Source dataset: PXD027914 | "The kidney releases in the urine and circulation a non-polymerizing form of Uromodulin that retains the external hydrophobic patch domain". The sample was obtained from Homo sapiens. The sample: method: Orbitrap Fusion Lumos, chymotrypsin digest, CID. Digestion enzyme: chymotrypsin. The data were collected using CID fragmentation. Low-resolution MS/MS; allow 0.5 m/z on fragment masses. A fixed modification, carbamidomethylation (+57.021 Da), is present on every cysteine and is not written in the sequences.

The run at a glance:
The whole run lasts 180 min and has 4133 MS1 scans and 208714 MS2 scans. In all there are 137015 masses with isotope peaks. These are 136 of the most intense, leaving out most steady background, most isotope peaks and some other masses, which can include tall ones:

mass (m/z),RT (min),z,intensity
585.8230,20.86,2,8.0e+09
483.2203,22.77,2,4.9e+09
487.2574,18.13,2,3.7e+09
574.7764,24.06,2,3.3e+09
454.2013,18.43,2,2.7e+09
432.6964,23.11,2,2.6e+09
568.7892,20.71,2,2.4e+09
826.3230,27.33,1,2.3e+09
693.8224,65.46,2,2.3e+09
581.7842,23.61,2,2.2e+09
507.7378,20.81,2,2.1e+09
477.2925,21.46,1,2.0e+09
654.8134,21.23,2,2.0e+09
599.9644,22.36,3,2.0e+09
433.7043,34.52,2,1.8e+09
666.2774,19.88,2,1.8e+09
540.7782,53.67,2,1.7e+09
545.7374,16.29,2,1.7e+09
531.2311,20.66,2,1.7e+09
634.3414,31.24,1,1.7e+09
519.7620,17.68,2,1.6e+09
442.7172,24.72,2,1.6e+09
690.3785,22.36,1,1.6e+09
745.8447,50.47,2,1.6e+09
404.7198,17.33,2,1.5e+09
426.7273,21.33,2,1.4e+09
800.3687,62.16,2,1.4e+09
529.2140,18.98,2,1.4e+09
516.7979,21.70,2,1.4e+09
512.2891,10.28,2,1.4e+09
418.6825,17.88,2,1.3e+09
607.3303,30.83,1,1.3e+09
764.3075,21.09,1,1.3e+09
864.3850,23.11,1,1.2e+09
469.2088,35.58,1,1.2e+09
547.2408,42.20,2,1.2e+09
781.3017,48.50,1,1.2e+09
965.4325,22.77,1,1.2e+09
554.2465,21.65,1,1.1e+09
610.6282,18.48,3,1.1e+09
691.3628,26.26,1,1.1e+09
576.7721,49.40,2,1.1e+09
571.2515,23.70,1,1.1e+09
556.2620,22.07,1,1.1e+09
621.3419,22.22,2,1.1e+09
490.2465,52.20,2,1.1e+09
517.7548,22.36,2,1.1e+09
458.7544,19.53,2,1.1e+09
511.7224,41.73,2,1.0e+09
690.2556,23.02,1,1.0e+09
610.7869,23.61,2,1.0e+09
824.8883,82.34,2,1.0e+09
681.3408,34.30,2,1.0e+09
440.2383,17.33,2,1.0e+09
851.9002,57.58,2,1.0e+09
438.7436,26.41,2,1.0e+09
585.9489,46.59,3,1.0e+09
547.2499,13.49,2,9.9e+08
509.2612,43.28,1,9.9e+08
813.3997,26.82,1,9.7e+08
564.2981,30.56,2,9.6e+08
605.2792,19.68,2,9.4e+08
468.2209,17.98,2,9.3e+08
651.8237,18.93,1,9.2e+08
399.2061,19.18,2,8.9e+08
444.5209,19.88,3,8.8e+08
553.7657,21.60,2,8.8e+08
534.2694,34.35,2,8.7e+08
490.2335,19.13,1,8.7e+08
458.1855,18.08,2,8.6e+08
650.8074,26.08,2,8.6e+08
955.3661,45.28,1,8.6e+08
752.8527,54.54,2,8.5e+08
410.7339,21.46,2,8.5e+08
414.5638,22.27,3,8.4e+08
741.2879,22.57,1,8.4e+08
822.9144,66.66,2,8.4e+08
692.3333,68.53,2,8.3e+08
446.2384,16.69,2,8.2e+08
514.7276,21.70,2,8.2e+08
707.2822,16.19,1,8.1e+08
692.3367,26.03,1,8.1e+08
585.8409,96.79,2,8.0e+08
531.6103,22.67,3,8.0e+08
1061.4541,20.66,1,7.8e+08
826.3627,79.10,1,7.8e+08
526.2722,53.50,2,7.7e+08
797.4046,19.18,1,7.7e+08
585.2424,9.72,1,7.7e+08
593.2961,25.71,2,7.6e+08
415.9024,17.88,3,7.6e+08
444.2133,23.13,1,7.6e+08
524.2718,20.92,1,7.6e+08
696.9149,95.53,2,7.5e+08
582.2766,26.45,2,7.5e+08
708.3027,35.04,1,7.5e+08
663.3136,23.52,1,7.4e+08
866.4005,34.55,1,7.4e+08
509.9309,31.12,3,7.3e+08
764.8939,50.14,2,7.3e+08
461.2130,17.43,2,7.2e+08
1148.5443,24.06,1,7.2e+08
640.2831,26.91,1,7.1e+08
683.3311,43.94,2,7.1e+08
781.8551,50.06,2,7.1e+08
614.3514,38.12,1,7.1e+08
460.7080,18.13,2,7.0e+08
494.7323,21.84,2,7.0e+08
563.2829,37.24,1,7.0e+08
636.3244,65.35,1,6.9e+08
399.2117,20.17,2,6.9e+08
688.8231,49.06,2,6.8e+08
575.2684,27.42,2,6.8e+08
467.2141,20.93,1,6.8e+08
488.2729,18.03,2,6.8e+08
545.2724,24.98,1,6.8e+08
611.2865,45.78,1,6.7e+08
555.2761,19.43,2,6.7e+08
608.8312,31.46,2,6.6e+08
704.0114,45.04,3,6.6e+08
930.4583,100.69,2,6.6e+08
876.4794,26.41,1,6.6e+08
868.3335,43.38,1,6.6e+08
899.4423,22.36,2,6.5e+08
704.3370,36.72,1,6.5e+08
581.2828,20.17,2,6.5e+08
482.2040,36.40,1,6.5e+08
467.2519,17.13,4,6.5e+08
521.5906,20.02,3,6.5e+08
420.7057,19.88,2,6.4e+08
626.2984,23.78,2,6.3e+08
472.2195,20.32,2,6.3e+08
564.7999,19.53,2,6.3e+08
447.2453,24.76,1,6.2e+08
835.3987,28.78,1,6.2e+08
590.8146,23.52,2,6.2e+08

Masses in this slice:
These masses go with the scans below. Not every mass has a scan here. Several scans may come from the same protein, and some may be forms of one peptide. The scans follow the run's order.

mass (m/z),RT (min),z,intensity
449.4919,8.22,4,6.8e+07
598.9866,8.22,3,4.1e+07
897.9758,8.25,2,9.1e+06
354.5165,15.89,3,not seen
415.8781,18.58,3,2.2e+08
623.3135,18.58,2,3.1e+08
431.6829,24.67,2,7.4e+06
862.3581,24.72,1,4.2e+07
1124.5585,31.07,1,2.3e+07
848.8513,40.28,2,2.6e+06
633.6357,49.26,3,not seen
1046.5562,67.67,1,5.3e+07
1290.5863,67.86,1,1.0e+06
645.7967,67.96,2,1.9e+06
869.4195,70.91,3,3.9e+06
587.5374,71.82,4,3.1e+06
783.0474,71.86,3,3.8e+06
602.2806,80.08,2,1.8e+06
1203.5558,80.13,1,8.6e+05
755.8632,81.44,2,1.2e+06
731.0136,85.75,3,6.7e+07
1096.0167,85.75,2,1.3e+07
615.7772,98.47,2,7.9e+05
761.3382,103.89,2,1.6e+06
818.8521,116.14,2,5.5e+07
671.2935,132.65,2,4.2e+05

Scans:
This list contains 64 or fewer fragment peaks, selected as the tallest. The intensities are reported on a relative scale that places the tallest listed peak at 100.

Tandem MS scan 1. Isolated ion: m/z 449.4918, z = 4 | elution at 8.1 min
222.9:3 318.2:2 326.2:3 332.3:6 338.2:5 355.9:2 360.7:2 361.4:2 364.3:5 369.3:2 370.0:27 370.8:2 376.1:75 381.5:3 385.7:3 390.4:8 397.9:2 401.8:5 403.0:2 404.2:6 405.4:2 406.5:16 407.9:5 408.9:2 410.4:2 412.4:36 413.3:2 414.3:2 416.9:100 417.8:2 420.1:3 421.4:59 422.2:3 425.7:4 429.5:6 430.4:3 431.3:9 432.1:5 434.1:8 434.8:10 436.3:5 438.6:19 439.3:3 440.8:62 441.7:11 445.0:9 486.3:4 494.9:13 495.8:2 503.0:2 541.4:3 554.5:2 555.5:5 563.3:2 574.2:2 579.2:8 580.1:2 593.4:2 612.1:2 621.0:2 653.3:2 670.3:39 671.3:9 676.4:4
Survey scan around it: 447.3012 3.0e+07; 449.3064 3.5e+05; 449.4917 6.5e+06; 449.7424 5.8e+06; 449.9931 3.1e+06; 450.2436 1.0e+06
Sequence: RVQGNDHSATRERRL
Est. probability: 99%
From: Inter-alpha-trypsin inhibitor heavy chain H4 (ITIH4, Q14624)
Peak annotations: {"376.1": "y9+++", "670.3": "b6+", "494.9": "y8++", "671.3": "b6+ isotope"}

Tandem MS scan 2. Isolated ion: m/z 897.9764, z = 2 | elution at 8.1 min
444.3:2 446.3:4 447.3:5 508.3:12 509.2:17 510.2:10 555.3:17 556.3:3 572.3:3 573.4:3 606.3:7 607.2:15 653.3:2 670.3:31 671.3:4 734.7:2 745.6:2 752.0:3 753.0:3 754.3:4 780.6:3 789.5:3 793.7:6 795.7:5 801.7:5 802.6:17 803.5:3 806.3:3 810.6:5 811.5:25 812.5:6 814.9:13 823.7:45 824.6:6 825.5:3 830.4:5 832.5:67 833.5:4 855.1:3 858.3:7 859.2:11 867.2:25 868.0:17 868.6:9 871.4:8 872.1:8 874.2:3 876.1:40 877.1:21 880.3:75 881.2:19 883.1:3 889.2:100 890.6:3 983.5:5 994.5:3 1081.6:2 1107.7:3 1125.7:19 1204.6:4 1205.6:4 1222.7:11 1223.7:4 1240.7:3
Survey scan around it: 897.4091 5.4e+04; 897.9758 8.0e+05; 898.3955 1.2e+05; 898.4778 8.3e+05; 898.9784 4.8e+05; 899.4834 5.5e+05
Sequence: RVQGNDHSATRERRL
Est. probability: 99%
From: Inter-alpha-trypsin inhibitor heavy chain H4 (ITIH4, Q14624)
Peak annotations: {"889.2": "parent-H2O++", "832.5": "b14++", "670.3": "b6+", "1125.7": "y9+", "555.3": "b5+", "1222.7": "b11+", "830.4": "y6+", "671.3": "b6+ isotope", "1204.6": "b11-H2O+", "1240.7": "y10+", "789.5": "b7-H2O+", "1107.7": "y9-H2O+", "444.3": "y3+", "653.3": "b6-NH3+"}

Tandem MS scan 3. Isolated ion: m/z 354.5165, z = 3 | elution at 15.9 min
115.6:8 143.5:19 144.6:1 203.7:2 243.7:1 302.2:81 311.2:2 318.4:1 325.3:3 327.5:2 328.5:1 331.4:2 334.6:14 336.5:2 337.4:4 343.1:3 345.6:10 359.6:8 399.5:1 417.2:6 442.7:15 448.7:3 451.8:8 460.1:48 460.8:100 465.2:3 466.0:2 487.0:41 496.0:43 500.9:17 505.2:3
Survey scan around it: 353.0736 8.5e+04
Sequence: AASDDGRRTL
Est. probability: 99%
From: Inter-alpha-trypsin inhibitor heavy chain H4 (ITIH4, Q14624)
Peak annotations: {"302.2": "y5++", "496.0": "y9++", "143.5": "b2+", "345.6": "b4+", "359.6": "y6++", "417.2": "y7++"}

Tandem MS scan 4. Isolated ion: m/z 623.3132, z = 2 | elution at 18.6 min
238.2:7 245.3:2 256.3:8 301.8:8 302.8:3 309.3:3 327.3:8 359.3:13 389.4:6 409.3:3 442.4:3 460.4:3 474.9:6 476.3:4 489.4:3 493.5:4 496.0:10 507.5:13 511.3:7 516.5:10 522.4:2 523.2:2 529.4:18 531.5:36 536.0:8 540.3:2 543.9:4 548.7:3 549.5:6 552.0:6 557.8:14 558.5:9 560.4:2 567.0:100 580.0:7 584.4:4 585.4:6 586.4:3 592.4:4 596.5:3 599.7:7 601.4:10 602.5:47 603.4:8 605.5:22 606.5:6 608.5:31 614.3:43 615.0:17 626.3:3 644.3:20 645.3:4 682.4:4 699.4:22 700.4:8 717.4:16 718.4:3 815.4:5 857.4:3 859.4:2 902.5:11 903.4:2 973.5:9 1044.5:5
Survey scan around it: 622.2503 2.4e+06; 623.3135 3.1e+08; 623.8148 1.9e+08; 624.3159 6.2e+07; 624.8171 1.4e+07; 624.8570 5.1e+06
Relative to scan 3, the neutral mass is about 184.08 Da heavier. Shared peaks include scan 3's y6++ and y9++. Shifted by that mass: scan 3's b2+ to 327.3 (b4+ here), b4+ to 529.4 (b6+ here).
Sequence: SPAASDDGRRTL
Est. probability: 99%
From: Inter-alpha-trypsin inhibitor heavy chain H4 (ITIH4, Q14624)
Peak annotations: {"602.5": "y5+", "614.3": "parent-H2O++", "531.5": "y10++", "699.4": "y6-H2O+", "644.3": "b7+", "529.4": "b6+", "717.4": "y6+", "507.5": "b10++", "359.3": "y6++", "902.5": "y8-NH3+", "496.0": "y9++", "973.5": "y9-NH3+", "700.4": "y6-H2O+ isotope", "327.3": "b4+", "256.3": "b3+", "603.4": "y5+ isotope", "580.0": "y11++", "511.3": "b6-H2O+", "238.2": "b3-H2O+", "389.4": "y3+", "585.4": "y5-NH3+", "815.4": "y7-NH3+", "1044.5": "y10-NH3+", "645.3": "b7+ isotope", "584.4": "y5-H2O+", "718.4": "y6+ isotope", "857.4": "b9+", "309.3": "b4-H2O+", "460.4": "y8++", "626.3": "b7-H2O+", "903.4": "y8-NH3+ isotope"}

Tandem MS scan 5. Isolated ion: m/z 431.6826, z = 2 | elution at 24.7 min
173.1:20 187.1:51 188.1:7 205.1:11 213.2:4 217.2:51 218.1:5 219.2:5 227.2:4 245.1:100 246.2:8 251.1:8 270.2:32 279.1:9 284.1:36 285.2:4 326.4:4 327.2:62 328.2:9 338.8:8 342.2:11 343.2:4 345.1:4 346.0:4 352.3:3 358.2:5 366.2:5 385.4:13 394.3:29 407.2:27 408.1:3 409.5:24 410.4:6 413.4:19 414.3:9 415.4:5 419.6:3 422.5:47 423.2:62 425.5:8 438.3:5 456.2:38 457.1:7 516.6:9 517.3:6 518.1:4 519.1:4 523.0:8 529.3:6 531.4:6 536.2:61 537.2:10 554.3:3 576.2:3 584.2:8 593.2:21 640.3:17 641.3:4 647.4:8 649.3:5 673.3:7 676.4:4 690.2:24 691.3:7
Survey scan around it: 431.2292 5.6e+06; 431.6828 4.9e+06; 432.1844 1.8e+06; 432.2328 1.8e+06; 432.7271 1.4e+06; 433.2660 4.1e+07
Sequence: DYQEGPPG
Est. probability: 99%
From: Inter-alpha-trypsin inhibitor heavy chain H4 (ITIH4, Q14624)
Peak annotations: {"327.2": "y4+", "536.2": "b4+", "422.5": "parent-H2O++", "456.2": "y5+", "270.2": "y3+", "407.2": "b3+", "690.2": "b6+", "593.2": "b5+", "173.1": "y2+", "537.2": "b4+ isotope", "279.1": "b2+", "584.2": "y6+", "251.1": "a2+", "691.3": "b6+ isotope", "457.1": "y5+ isotope", "673.3": "b6-NH3+", "438.3": "y5-H2O+", "408.1": "b3+ isotope", "576.2": "b5-NH3+"}

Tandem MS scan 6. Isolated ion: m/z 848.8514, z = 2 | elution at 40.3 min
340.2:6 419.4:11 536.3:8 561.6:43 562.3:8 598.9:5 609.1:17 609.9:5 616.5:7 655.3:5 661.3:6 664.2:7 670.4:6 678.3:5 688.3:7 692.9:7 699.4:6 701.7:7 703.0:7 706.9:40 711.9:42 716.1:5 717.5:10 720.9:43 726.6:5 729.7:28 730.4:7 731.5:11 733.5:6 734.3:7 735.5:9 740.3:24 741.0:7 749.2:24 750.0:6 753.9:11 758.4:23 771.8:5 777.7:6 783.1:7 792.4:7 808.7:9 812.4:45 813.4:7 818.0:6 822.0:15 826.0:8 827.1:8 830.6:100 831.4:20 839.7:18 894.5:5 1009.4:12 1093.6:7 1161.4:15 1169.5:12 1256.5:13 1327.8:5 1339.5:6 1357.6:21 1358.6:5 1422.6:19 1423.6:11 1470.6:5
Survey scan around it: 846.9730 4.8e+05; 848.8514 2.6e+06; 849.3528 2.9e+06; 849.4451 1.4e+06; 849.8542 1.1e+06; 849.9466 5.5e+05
Sequence: LLDGHPTCDCSTTGY
Est. probability: 99%
From: Neurexin-3 (NRXN3, Q9Y4C0)
Peak annotations: {"720.9": "b13-H2O++", "758.4": "b14++", "1357.6": "b12+", "839.7": "parent-H2O++", "1161.4": "y10+", "1256.5": "b11+", "1169.5": "b10+", "1009.4": "b9+", "536.3": "b5+", "688.3": "y6+", "792.4": "y14++", "734.3": "b7+", "340.2": "y3+", "1339.5": "b12-H2O+", "894.5": "b8+", "678.3": "y12++", "1470.6": "y13+", "1358.6": "b12+ isotope"}

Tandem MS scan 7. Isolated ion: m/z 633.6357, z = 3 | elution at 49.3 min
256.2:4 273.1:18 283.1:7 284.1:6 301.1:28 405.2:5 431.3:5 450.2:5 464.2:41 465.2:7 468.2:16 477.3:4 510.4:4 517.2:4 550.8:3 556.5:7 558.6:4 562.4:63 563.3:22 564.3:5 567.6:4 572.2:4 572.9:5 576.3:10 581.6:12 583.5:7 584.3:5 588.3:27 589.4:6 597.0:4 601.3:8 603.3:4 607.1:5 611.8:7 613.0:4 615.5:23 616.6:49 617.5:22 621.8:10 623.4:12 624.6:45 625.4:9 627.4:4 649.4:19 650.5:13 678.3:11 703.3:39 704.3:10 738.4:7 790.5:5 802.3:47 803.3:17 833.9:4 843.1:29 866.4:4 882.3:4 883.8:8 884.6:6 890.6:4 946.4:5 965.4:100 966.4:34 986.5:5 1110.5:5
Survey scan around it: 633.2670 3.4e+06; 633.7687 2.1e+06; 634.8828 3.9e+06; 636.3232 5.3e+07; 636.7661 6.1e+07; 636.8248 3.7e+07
Sequence: GGKLCSEDVSQDPGLSHL
Est. probability: 90%
From: Neurexin-3 (NRXN3, Q9Y4C0)
Peak annotations: {"468.2": "y9-H2O++", "623.4": "y6+", "581.6": "b11++", "678.3": "b13-H2O++", "738.4": "y7+", "946.4": "b9+", "477.3": "y9++", "866.4": "y8+", "603.3": "b6+", "517.2": "b10++"}

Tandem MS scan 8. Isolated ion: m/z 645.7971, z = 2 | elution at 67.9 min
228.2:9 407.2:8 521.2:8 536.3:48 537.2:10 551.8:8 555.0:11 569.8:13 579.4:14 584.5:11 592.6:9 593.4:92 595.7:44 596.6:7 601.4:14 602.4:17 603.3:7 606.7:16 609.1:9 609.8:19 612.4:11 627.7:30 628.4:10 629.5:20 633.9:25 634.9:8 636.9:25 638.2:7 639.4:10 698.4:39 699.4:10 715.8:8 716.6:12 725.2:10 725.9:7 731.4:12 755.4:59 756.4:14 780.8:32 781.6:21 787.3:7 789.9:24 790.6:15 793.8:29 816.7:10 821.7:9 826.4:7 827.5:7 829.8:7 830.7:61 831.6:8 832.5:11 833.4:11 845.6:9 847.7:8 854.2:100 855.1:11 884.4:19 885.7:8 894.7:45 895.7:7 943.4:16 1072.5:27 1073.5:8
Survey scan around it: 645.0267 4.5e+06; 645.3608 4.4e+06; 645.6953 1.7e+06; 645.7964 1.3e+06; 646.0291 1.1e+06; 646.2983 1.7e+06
Compared with scan 5, this peptide measures about 428.23 Da heavier. The peaks in common include that scan's b3+, b4+ and b5+. Shifted by that mass: scan 5's y2+ to 601.4 (y6+ here), y3+ to 698.4 (y7+ here), y4+ to 755.4 (y8+ here), y5+ to 884.4 (y9+ here).
Sequence: DYQEGPPGVEIS
Est. probability: 99%
From: Inter-alpha-trypsin inhibitor heavy chain H4 (ITIH4, Q14624)
Peak annotations: {"593.4": "b5+", "755.4": "y8+", "536.3": "b4+", "698.4": "y7+", "1072.5": "b10+", "636.9": "parent-H2O++", "884.4": "y9+", "943.4": "b9+", "601.4": "y6+", "756.4": "y8+ isotope", "537.2": "b4+ isotope", "699.4": "y7+ isotope", "1073.5": "b10+ isotope", "407.2": "b3+", "826.4": "b8-H2O+", "787.3": "b7+"}

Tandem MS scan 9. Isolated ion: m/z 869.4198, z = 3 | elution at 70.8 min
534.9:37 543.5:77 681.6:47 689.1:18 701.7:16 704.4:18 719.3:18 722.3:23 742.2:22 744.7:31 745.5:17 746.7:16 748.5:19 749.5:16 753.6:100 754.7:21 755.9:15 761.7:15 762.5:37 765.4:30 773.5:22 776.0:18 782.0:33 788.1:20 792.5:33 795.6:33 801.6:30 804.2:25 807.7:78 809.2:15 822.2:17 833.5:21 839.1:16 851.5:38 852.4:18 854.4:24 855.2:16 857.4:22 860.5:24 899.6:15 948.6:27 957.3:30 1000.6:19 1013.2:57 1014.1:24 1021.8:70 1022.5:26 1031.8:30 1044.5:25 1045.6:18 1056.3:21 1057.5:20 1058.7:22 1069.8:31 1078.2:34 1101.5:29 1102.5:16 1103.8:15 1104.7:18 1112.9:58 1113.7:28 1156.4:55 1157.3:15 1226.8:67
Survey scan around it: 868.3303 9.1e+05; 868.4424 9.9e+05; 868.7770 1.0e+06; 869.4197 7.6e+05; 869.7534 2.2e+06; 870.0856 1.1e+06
Sequence: SATRERRLDYQEGPPGVEISCW
Est. probability: 90%
From: Inter-alpha-trypsin inhibitor heavy chain H4 (ITIH4, Q14624)
Peak annotations: {"753.6": "b12++", "543.5": "b9++", "1021.8": "b18++", "681.6": "b18+++", "1078.2": "b19++", "782.0": "b13++", "1031.8": "y17++", "801.6": "b21+++", "957.3": "b17++", "1101.5": "y10+", "1044.5": "y9+", "857.4": "b7+", "689.1": "b11++", "1045.6": "y9+ isotope", "1102.5": "y10+ isotope"}

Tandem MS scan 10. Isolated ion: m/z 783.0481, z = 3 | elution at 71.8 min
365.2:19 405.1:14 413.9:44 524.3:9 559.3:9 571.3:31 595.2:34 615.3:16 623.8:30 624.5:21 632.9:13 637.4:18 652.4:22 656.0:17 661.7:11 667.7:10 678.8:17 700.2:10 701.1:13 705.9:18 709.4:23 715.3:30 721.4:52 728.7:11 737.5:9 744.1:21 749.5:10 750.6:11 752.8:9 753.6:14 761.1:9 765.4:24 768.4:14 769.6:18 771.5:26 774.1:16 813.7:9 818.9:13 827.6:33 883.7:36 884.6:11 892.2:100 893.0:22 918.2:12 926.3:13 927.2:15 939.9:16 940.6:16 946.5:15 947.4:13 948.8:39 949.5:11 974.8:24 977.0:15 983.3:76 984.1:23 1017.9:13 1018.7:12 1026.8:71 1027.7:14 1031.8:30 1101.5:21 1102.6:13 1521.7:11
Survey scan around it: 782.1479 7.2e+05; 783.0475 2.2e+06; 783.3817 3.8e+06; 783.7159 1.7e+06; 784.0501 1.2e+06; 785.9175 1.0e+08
Against scan 9, the neutral mass is about 259.12 Da lighter. Shared peaks include scan 9's y10+ and y17++. Moved by the same mass, divided by the ion's charge: scan 9's b9++ to 413.9 (b6++ here), b11++ to 559.3 (b8++ here), b12++ to 623.8 (b9++ here), b13++ to 652.4 (b10++ here), b17++ to 827.6 (b14++ here).
Sequence: RERRLDYQEGPPGVEISCW
Est. probability: 99%
From: Inter-alpha-trypsin inhibitor heavy chain H4 (ITIH4, Q14624)
Peak annotations: {"892.2": "b15++", "983.3": "b17-H2O++", "413.9": "b6++", "948.8": "b16++", "595.2": "b15+++", "827.6": "b14++", "1031.8": "y17++", "715.3": "b18+++", "623.8": "b9++", "652.4": "b10++", "1101.5": "y10+", "365.2": "y2+", "632.9": "b16+++", "701.1": "b11++", "1102.6": "y10+ isotope", "1521.7": "y13+", "749.5": "b12++", "559.3": "b8++"}

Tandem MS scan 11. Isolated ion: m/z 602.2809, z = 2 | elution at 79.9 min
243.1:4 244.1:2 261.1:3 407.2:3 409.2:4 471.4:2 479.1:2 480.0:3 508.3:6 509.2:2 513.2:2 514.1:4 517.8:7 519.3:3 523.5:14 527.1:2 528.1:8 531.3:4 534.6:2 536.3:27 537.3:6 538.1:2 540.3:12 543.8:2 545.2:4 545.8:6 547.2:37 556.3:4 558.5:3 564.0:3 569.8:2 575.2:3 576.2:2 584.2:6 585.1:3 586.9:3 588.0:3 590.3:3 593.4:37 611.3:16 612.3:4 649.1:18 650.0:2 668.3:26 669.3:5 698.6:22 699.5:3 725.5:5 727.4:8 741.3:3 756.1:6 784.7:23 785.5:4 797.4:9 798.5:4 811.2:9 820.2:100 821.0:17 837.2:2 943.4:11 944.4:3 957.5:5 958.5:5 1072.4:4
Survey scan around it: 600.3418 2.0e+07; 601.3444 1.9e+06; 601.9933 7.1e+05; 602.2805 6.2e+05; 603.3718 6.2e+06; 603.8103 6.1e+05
Against scan 8, the neutral mass is about 87.03 Da lighter. The peaks in common include scan 8's b3+, b4+, b9+ and b10+. Moved by the same mass: scan 8's y7+ to 611.3 (y6+ here), y8+ to 668.3 (y7+ here), y9+ to 797.4 (y8+ here).
Sequence: DYQEGPPGVEI
Est. probability: 99%
From: Inter-alpha-trypsin inhibitor heavy chain H4 (ITIH4, Q14624)
Peak annotations: {"593.4": "parent-H2O++", "536.3": "b4+", "668.3": "y7+", "611.3": "y6+", "943.4": "b9+", "797.4": "y8+", "537.3": "b4+ isotope", "508.3": "a4+", "669.3": "y7+ isotope", "1072.4": "b10+", "612.3": "y6+ isotope", "243.1": "y2-H2O+", "798.5": "y8+ isotope", "575.2": "b5-H2O+", "944.4": "b9+ isotope", "407.2": "b3+", "519.3": "b4-NH3+"}

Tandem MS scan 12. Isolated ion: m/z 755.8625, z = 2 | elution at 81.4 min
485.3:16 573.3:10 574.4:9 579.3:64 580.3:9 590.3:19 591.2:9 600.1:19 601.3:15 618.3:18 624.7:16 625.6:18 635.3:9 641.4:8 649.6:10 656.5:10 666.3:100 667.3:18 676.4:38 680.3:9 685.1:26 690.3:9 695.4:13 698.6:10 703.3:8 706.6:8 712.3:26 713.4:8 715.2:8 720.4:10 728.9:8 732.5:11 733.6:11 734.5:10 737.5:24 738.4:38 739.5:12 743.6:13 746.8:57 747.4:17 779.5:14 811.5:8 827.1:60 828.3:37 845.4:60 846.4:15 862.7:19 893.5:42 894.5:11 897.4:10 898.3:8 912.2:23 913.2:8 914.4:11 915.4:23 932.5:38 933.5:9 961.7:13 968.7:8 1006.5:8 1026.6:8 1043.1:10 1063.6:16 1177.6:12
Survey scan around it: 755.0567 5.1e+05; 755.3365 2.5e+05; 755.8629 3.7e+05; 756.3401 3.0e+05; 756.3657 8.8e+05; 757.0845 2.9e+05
Sequence: DFANGINISPDGKY
Est. probability: 99%
From: Serum paraoxonase/arylesterase 1 (PON1, P27169)
Peak annotations: {"666.3": "y6+", "579.3": "y5+", "845.4": "b8+", "746.8": "parent-H2O++", "893.5": "y8+", "932.5": "b9+", "915.4": "b9-NH3+", "590.3": "a6+", "618.3": "b6+", "667.3": "y6+ isotope", "1063.6": "y10+", "846.4": "b8+ isotope", "779.5": "y7+", "1177.6": "y11+", "732.5": "b7+", "914.4": "b9-H2O+", "894.5": "y8+ isotope", "698.6": "y13++", "933.5": "b9+ isotope", "580.3": "y5+ isotope", "1006.5": "y9+"}

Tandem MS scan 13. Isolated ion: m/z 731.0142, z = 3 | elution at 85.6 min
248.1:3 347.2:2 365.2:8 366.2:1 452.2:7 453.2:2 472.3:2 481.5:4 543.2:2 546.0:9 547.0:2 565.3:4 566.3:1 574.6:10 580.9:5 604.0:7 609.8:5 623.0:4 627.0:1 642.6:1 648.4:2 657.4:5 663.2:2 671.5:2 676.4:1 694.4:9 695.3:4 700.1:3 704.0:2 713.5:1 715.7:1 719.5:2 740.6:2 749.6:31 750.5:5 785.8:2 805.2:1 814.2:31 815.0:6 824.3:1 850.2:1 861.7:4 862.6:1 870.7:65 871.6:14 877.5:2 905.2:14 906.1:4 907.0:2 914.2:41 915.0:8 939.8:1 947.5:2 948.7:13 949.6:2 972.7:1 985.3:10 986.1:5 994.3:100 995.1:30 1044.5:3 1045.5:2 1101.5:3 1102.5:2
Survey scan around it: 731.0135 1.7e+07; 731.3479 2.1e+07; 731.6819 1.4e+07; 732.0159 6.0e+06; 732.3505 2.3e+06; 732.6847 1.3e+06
Against scan 10, the neutral mass is about 156.10 Da lighter. Recurring here: that scan's y2+ and y10+. Moved by the same mass, divided by the ion's charge: that scan's b8++ to 481.5 (b7++ here), b9++ to 546.0 (b8++ here), b10++ to 574.6 (b9++ here), b11++ to 623.0 (b10++ here), b12++ to 671.5 (b11++ here).
Sequence: ERRLDYQEGPPGVEISCW
Est. probability: 99%
From: Inter-alpha-trypsin inhibitor heavy chain H4 (ITIH4, Q14624)
Peak annotations: {"994.3": "b17++", "870.7": "b15++", "914.2": "b16++", "749.6": "b13++", "814.2": "b14++", "905.2": "b16-H2O++", "574.6": "b9++", "985.3": "b17-H2O++", "694.4": "y5+", "546.0": "b8++", "365.2": "y2+", "452.2": "y3+", "565.3": "y4+", "695.3": "y5+ isotope", "623.0": "b10++", "481.5": "b7++", "700.1": "b12++", "1044.5": "y9+", "1101.5": "y10+", "671.5": "b11++", "1045.5": "y9+ isotope", "1102.5": "y10+ isotope", "453.2": "y3+ isotope", "366.2": "y2+ isotope", "566.3": "y4+ isotope"}

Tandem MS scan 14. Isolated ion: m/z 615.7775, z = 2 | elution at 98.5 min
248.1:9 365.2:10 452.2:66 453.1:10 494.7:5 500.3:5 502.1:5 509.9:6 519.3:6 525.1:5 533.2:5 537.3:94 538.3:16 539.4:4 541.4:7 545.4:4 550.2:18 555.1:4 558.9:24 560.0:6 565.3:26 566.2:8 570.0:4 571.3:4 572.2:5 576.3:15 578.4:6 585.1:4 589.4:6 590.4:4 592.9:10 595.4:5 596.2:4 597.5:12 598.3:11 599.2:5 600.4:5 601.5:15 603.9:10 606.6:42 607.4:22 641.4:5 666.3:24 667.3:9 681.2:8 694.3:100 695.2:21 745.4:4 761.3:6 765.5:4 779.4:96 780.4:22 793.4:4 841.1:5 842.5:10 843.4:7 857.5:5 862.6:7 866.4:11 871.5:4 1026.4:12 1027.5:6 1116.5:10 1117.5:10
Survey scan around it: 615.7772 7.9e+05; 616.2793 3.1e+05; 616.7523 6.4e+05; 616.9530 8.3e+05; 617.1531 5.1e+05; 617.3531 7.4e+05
Compared with scan 13, the neutral mass is about 960.48 Da lighter. Shared peaks include that scan's y2+, y3+, y4+ and y5+.
Sequence: EGPPGVEISCW
Est. probability: 99%
From: Inter-alpha-trypsin inhibitor heavy chain H4 (ITIH4, Q14624)
Peak annotations: {"694.3": "y5+", "779.4": "b8+", "537.3": "b6+", "452.2": "y3+", "606.6": "parent-H2O++", "565.3": "y4+", "666.3": "b7+", "780.4": "b8+ isotope", "695.2": "y5+ isotope", "538.3": "b6+ isotope", "1026.4": "b10+", "866.4": "b9+", "365.2": "y2+", "453.1": "y3+ isotope", "667.3": "b7+ isotope", "566.2": "y4+ isotope", "761.3": "b8-H2O+", "1027.5": "b10+ isotope", "519.3": "b6-H2O+", "793.4": "y6+"}

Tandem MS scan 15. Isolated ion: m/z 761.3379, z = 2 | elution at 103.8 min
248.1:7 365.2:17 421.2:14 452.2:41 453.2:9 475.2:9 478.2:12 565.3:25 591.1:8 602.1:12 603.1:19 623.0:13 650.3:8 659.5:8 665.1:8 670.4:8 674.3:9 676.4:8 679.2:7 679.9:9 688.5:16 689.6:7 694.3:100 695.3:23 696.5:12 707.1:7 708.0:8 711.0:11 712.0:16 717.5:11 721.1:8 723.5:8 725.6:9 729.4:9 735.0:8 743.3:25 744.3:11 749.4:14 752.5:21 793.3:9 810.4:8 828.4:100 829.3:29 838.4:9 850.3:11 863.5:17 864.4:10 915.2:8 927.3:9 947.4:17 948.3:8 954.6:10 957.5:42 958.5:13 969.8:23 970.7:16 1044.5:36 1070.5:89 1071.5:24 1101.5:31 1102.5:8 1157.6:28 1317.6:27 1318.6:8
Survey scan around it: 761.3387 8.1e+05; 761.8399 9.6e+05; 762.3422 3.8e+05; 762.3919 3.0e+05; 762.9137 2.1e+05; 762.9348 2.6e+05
Against scan 14, the neutral mass is about 291.12 Da heavier. Shared peaks include that scan's y2+, y3+, y4+, y5+ and y6+. Shifted by that mass: that scan's b6+ to 828.4 (b8+ here), b7+ to 957.5 (b9+ here), b8+ to 1070.5 (b10+ here), b9+ to 1157.6 (b11+ here), b10+ to 1317.6 (b12+ here).
Sequence: YQEGPPGVEISCW
Est. probability: 99%
From: Inter-alpha-trypsin inhibitor heavy chain H4 (ITIH4, Q14624)
Peak annotations: {"694.3": "y5+", "828.4": "b8+", "1070.5": "b10+", "957.5": "b9+", "452.2": "y3+", "1044.5": "y9+", "1101.5": "y10+", "829.3": "b8+ isotope", "1157.6": "b11+", "1317.6": "b12+", "565.3": "y4+", "1071.5": "b10+ isotope", "695.3": "y5+ isotope", "752.5": "parent-H2O++", "365.2": "y2+", "947.4": "y8+", "421.2": "b3+", "958.5": "b9+ isotope", "478.2": "b4+", "850.3": "y7+", "453.2": "y3+ isotope", "729.4": "b7+", "793.3": "y6+", "1318.6": "b12+ isotope", "810.4": "b8-H2O+", "948.3": "y8+ isotope", "1102.5": "y10+ isotope", "676.4": "y5-H2O+"}

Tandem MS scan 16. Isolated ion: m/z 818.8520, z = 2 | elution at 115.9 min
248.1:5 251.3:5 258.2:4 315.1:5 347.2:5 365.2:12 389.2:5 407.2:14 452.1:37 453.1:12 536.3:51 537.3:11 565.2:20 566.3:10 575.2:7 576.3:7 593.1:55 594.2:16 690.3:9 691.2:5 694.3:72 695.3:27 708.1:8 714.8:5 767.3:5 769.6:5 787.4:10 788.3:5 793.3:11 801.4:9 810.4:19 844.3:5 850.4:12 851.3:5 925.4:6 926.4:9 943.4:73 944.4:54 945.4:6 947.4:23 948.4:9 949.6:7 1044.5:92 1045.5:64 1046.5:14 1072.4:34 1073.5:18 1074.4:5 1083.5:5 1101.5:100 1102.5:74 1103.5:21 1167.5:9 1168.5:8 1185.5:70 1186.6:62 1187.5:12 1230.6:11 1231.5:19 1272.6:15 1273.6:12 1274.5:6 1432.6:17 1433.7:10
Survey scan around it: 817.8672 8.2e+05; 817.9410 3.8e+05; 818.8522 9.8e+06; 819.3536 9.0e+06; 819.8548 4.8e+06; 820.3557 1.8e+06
Relative to scan 15, this peptide measures about 115.03 Da heavier. Shared peaks include that scan's y3+, y4+, y5+, y6+, y7+, y8+, y9+ and y10+. Shifted by that mass: that scan's b3+ to 536.3 (b4+ here), b4+ to 593.1 (b5+ here), b7+ to 844.3 (b8+ here), b8+ to 943.4 (b9+ here), b9+ to 1072.4 (b10+ here).
Sequence: DYQEGPPGVEISCW
Est. probability: 99%
From: Inter-alpha-trypsin inhibitor heavy chain H4 (ITIH4, Q14624)
Peak annotations: {"1101.5": "y10+", "1044.5": "y9+", "1102.5": "y10+ isotope", "943.4": "b9+", "694.3": "y5+", "1185.5": "b11+", "1045.5": "y9+ isotope", "1186.6": "b11+ isotope", "593.1": "b5+", "944.4": "b9+ isotope", "536.3": "b4+", "452.1": "y3+", "1072.4": "b10+", "695.3": "y5+ isotope", "947.4": "y8+", "565.2": "y4+", "1073.5": "b10+ isotope", "1432.6": "b13+", "594.2": "b5+ isotope", "1272.6": "b12+", "407.2": "b3+", "1273.6": "b12+ isotope", "365.2": "y2+", "453.1": "y3+ isotope", "850.4": "y7+", "793.3": "y6+", "537.3": "b4+ isotope", "1230.6": "y11+", "1433.7": "b13+ isotope", "787.4": "b7+", "566.3": "y4+ isotope", "1167.5": "b11-H2O+", "690.3": "b6+", "948.4": "y8+ isotope", "926.4": "b9-NH3+", "576.3": "b5-NH3+", "575.2": "b5-H2O+", "925.4": "b9-H2O+", "851.3": "y7+ isotope", "347.2": "y2-H2O+", "844.3": "b8+", "691.2": "b6+ isotope", "788.3": "b7+ isotope", "389.2": "b3-H2O+", "1083.5": "y10-H2O+"}

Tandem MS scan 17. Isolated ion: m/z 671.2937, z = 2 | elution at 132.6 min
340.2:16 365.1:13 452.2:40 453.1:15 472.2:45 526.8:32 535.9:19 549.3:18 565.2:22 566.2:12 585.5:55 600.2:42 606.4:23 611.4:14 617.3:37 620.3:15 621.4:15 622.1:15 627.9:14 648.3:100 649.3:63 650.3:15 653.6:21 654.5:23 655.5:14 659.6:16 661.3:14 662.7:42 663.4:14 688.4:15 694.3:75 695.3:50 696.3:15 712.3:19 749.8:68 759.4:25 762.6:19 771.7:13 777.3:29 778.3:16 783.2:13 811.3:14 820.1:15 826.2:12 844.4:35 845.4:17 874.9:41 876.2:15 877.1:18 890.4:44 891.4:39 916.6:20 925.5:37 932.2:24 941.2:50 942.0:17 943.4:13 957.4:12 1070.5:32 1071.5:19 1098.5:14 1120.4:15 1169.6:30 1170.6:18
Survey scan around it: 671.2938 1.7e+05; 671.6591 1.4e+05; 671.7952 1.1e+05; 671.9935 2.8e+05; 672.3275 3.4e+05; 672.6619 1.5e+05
Relative to scan 14, the neutral mass is about 111.03 Da heavier. Recurring here: that scan's y2+, y3+, y4+ and y5+. Shifted by that mass: that scan's b6+ to 648.3 (b7+ here), b7+ to 777.3 (b8+ here), b8+ to 890.4 (b9+ here).
Sequence: [-17.0265]-QEGPPGVEISCW
Est. probability: 90%
From: Inter-alpha-trypsin inhibitor heavy chain H4 (ITIH4, Q14624)
Peak annotations: {"648.3": "b7+", "694.3": "y5+", "890.4": "b9+", "452.2": "y3+", "777.3": "b8+", "759.4": "b8-H2O+", "565.2": "y4+", "549.3": "b6+", "778.3": "b8+ isotope", "453.1": "y3+ isotope", "1120.4": "b11-NH3+", "620.3": "a7+", "365.1": "y2+"}

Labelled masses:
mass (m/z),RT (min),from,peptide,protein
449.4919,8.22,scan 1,RVQGNDHSATRERRL,ITIH4
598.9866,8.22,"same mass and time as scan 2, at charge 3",RVQGNDHSATRERRL,ITIH4
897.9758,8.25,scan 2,RVQGNDHSATRERRL,ITIH4
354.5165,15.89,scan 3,AASDDGRRTL,ITIH4
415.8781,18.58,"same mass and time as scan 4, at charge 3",SPAASDDGRRTL,ITIH4
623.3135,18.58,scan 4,SPAASDDGRRTL,ITIH4
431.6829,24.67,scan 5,DYQEGPPG,ITIH4
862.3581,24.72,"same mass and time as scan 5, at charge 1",DYQEGPPG,ITIH4
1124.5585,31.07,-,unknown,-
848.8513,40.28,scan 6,LLDGHPTCDCSTTGY,NRXN3
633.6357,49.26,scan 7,GGKLCSEDVSQDPGLSHL,NRXN3
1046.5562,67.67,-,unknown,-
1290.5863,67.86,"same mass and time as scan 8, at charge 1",DYQEGPPGVEIS,ITIH4
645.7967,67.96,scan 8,DYQEGPPGVEIS,ITIH4
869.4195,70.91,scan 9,SATRERRLDYQEGPPGVEISCW,ITIH4
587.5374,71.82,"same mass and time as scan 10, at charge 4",RERRLDYQEGPPGVEISCW,ITIH4
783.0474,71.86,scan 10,RERRLDYQEGPPGVEISCW,ITIH4
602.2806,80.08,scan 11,DYQEGPPGVEI,ITIH4
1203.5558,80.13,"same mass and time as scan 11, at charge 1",DYQEGPPGVEI,ITIH4
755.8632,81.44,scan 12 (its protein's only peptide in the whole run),DFANGINISPDGKY,PON1 (rests on one peptide)
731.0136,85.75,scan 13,ERRLDYQEGPPGVEISCW,ITIH4
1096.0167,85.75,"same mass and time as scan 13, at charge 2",ERRLDYQEGPPGVEISCW,ITIH4
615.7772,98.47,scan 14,EGPPGVEISCW,ITIH4
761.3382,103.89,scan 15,YQEGPPGVEISCW,ITIH4
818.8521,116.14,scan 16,DYQEGPPGVEISCW,ITIH4
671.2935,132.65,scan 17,[-17.0265]-QEGPPGVEISCW,ITIH4

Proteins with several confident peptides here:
- Scans 1, 2, 3, 4, 5, 8, 9, 10, 11, 13, 14, 15, 16 and 17: 13 peptides of Inter-alpha-trypsin inhibitor heavy chain H4 (ITIH4, Q14624). These scans cover residues 886-926 of its 930 residues.
- Scans 6 and 7: 2 peptides of Neurexin-3 (NRXN3, Q9Y4C0). These scans cover residues 215-247 of its 1643 residues.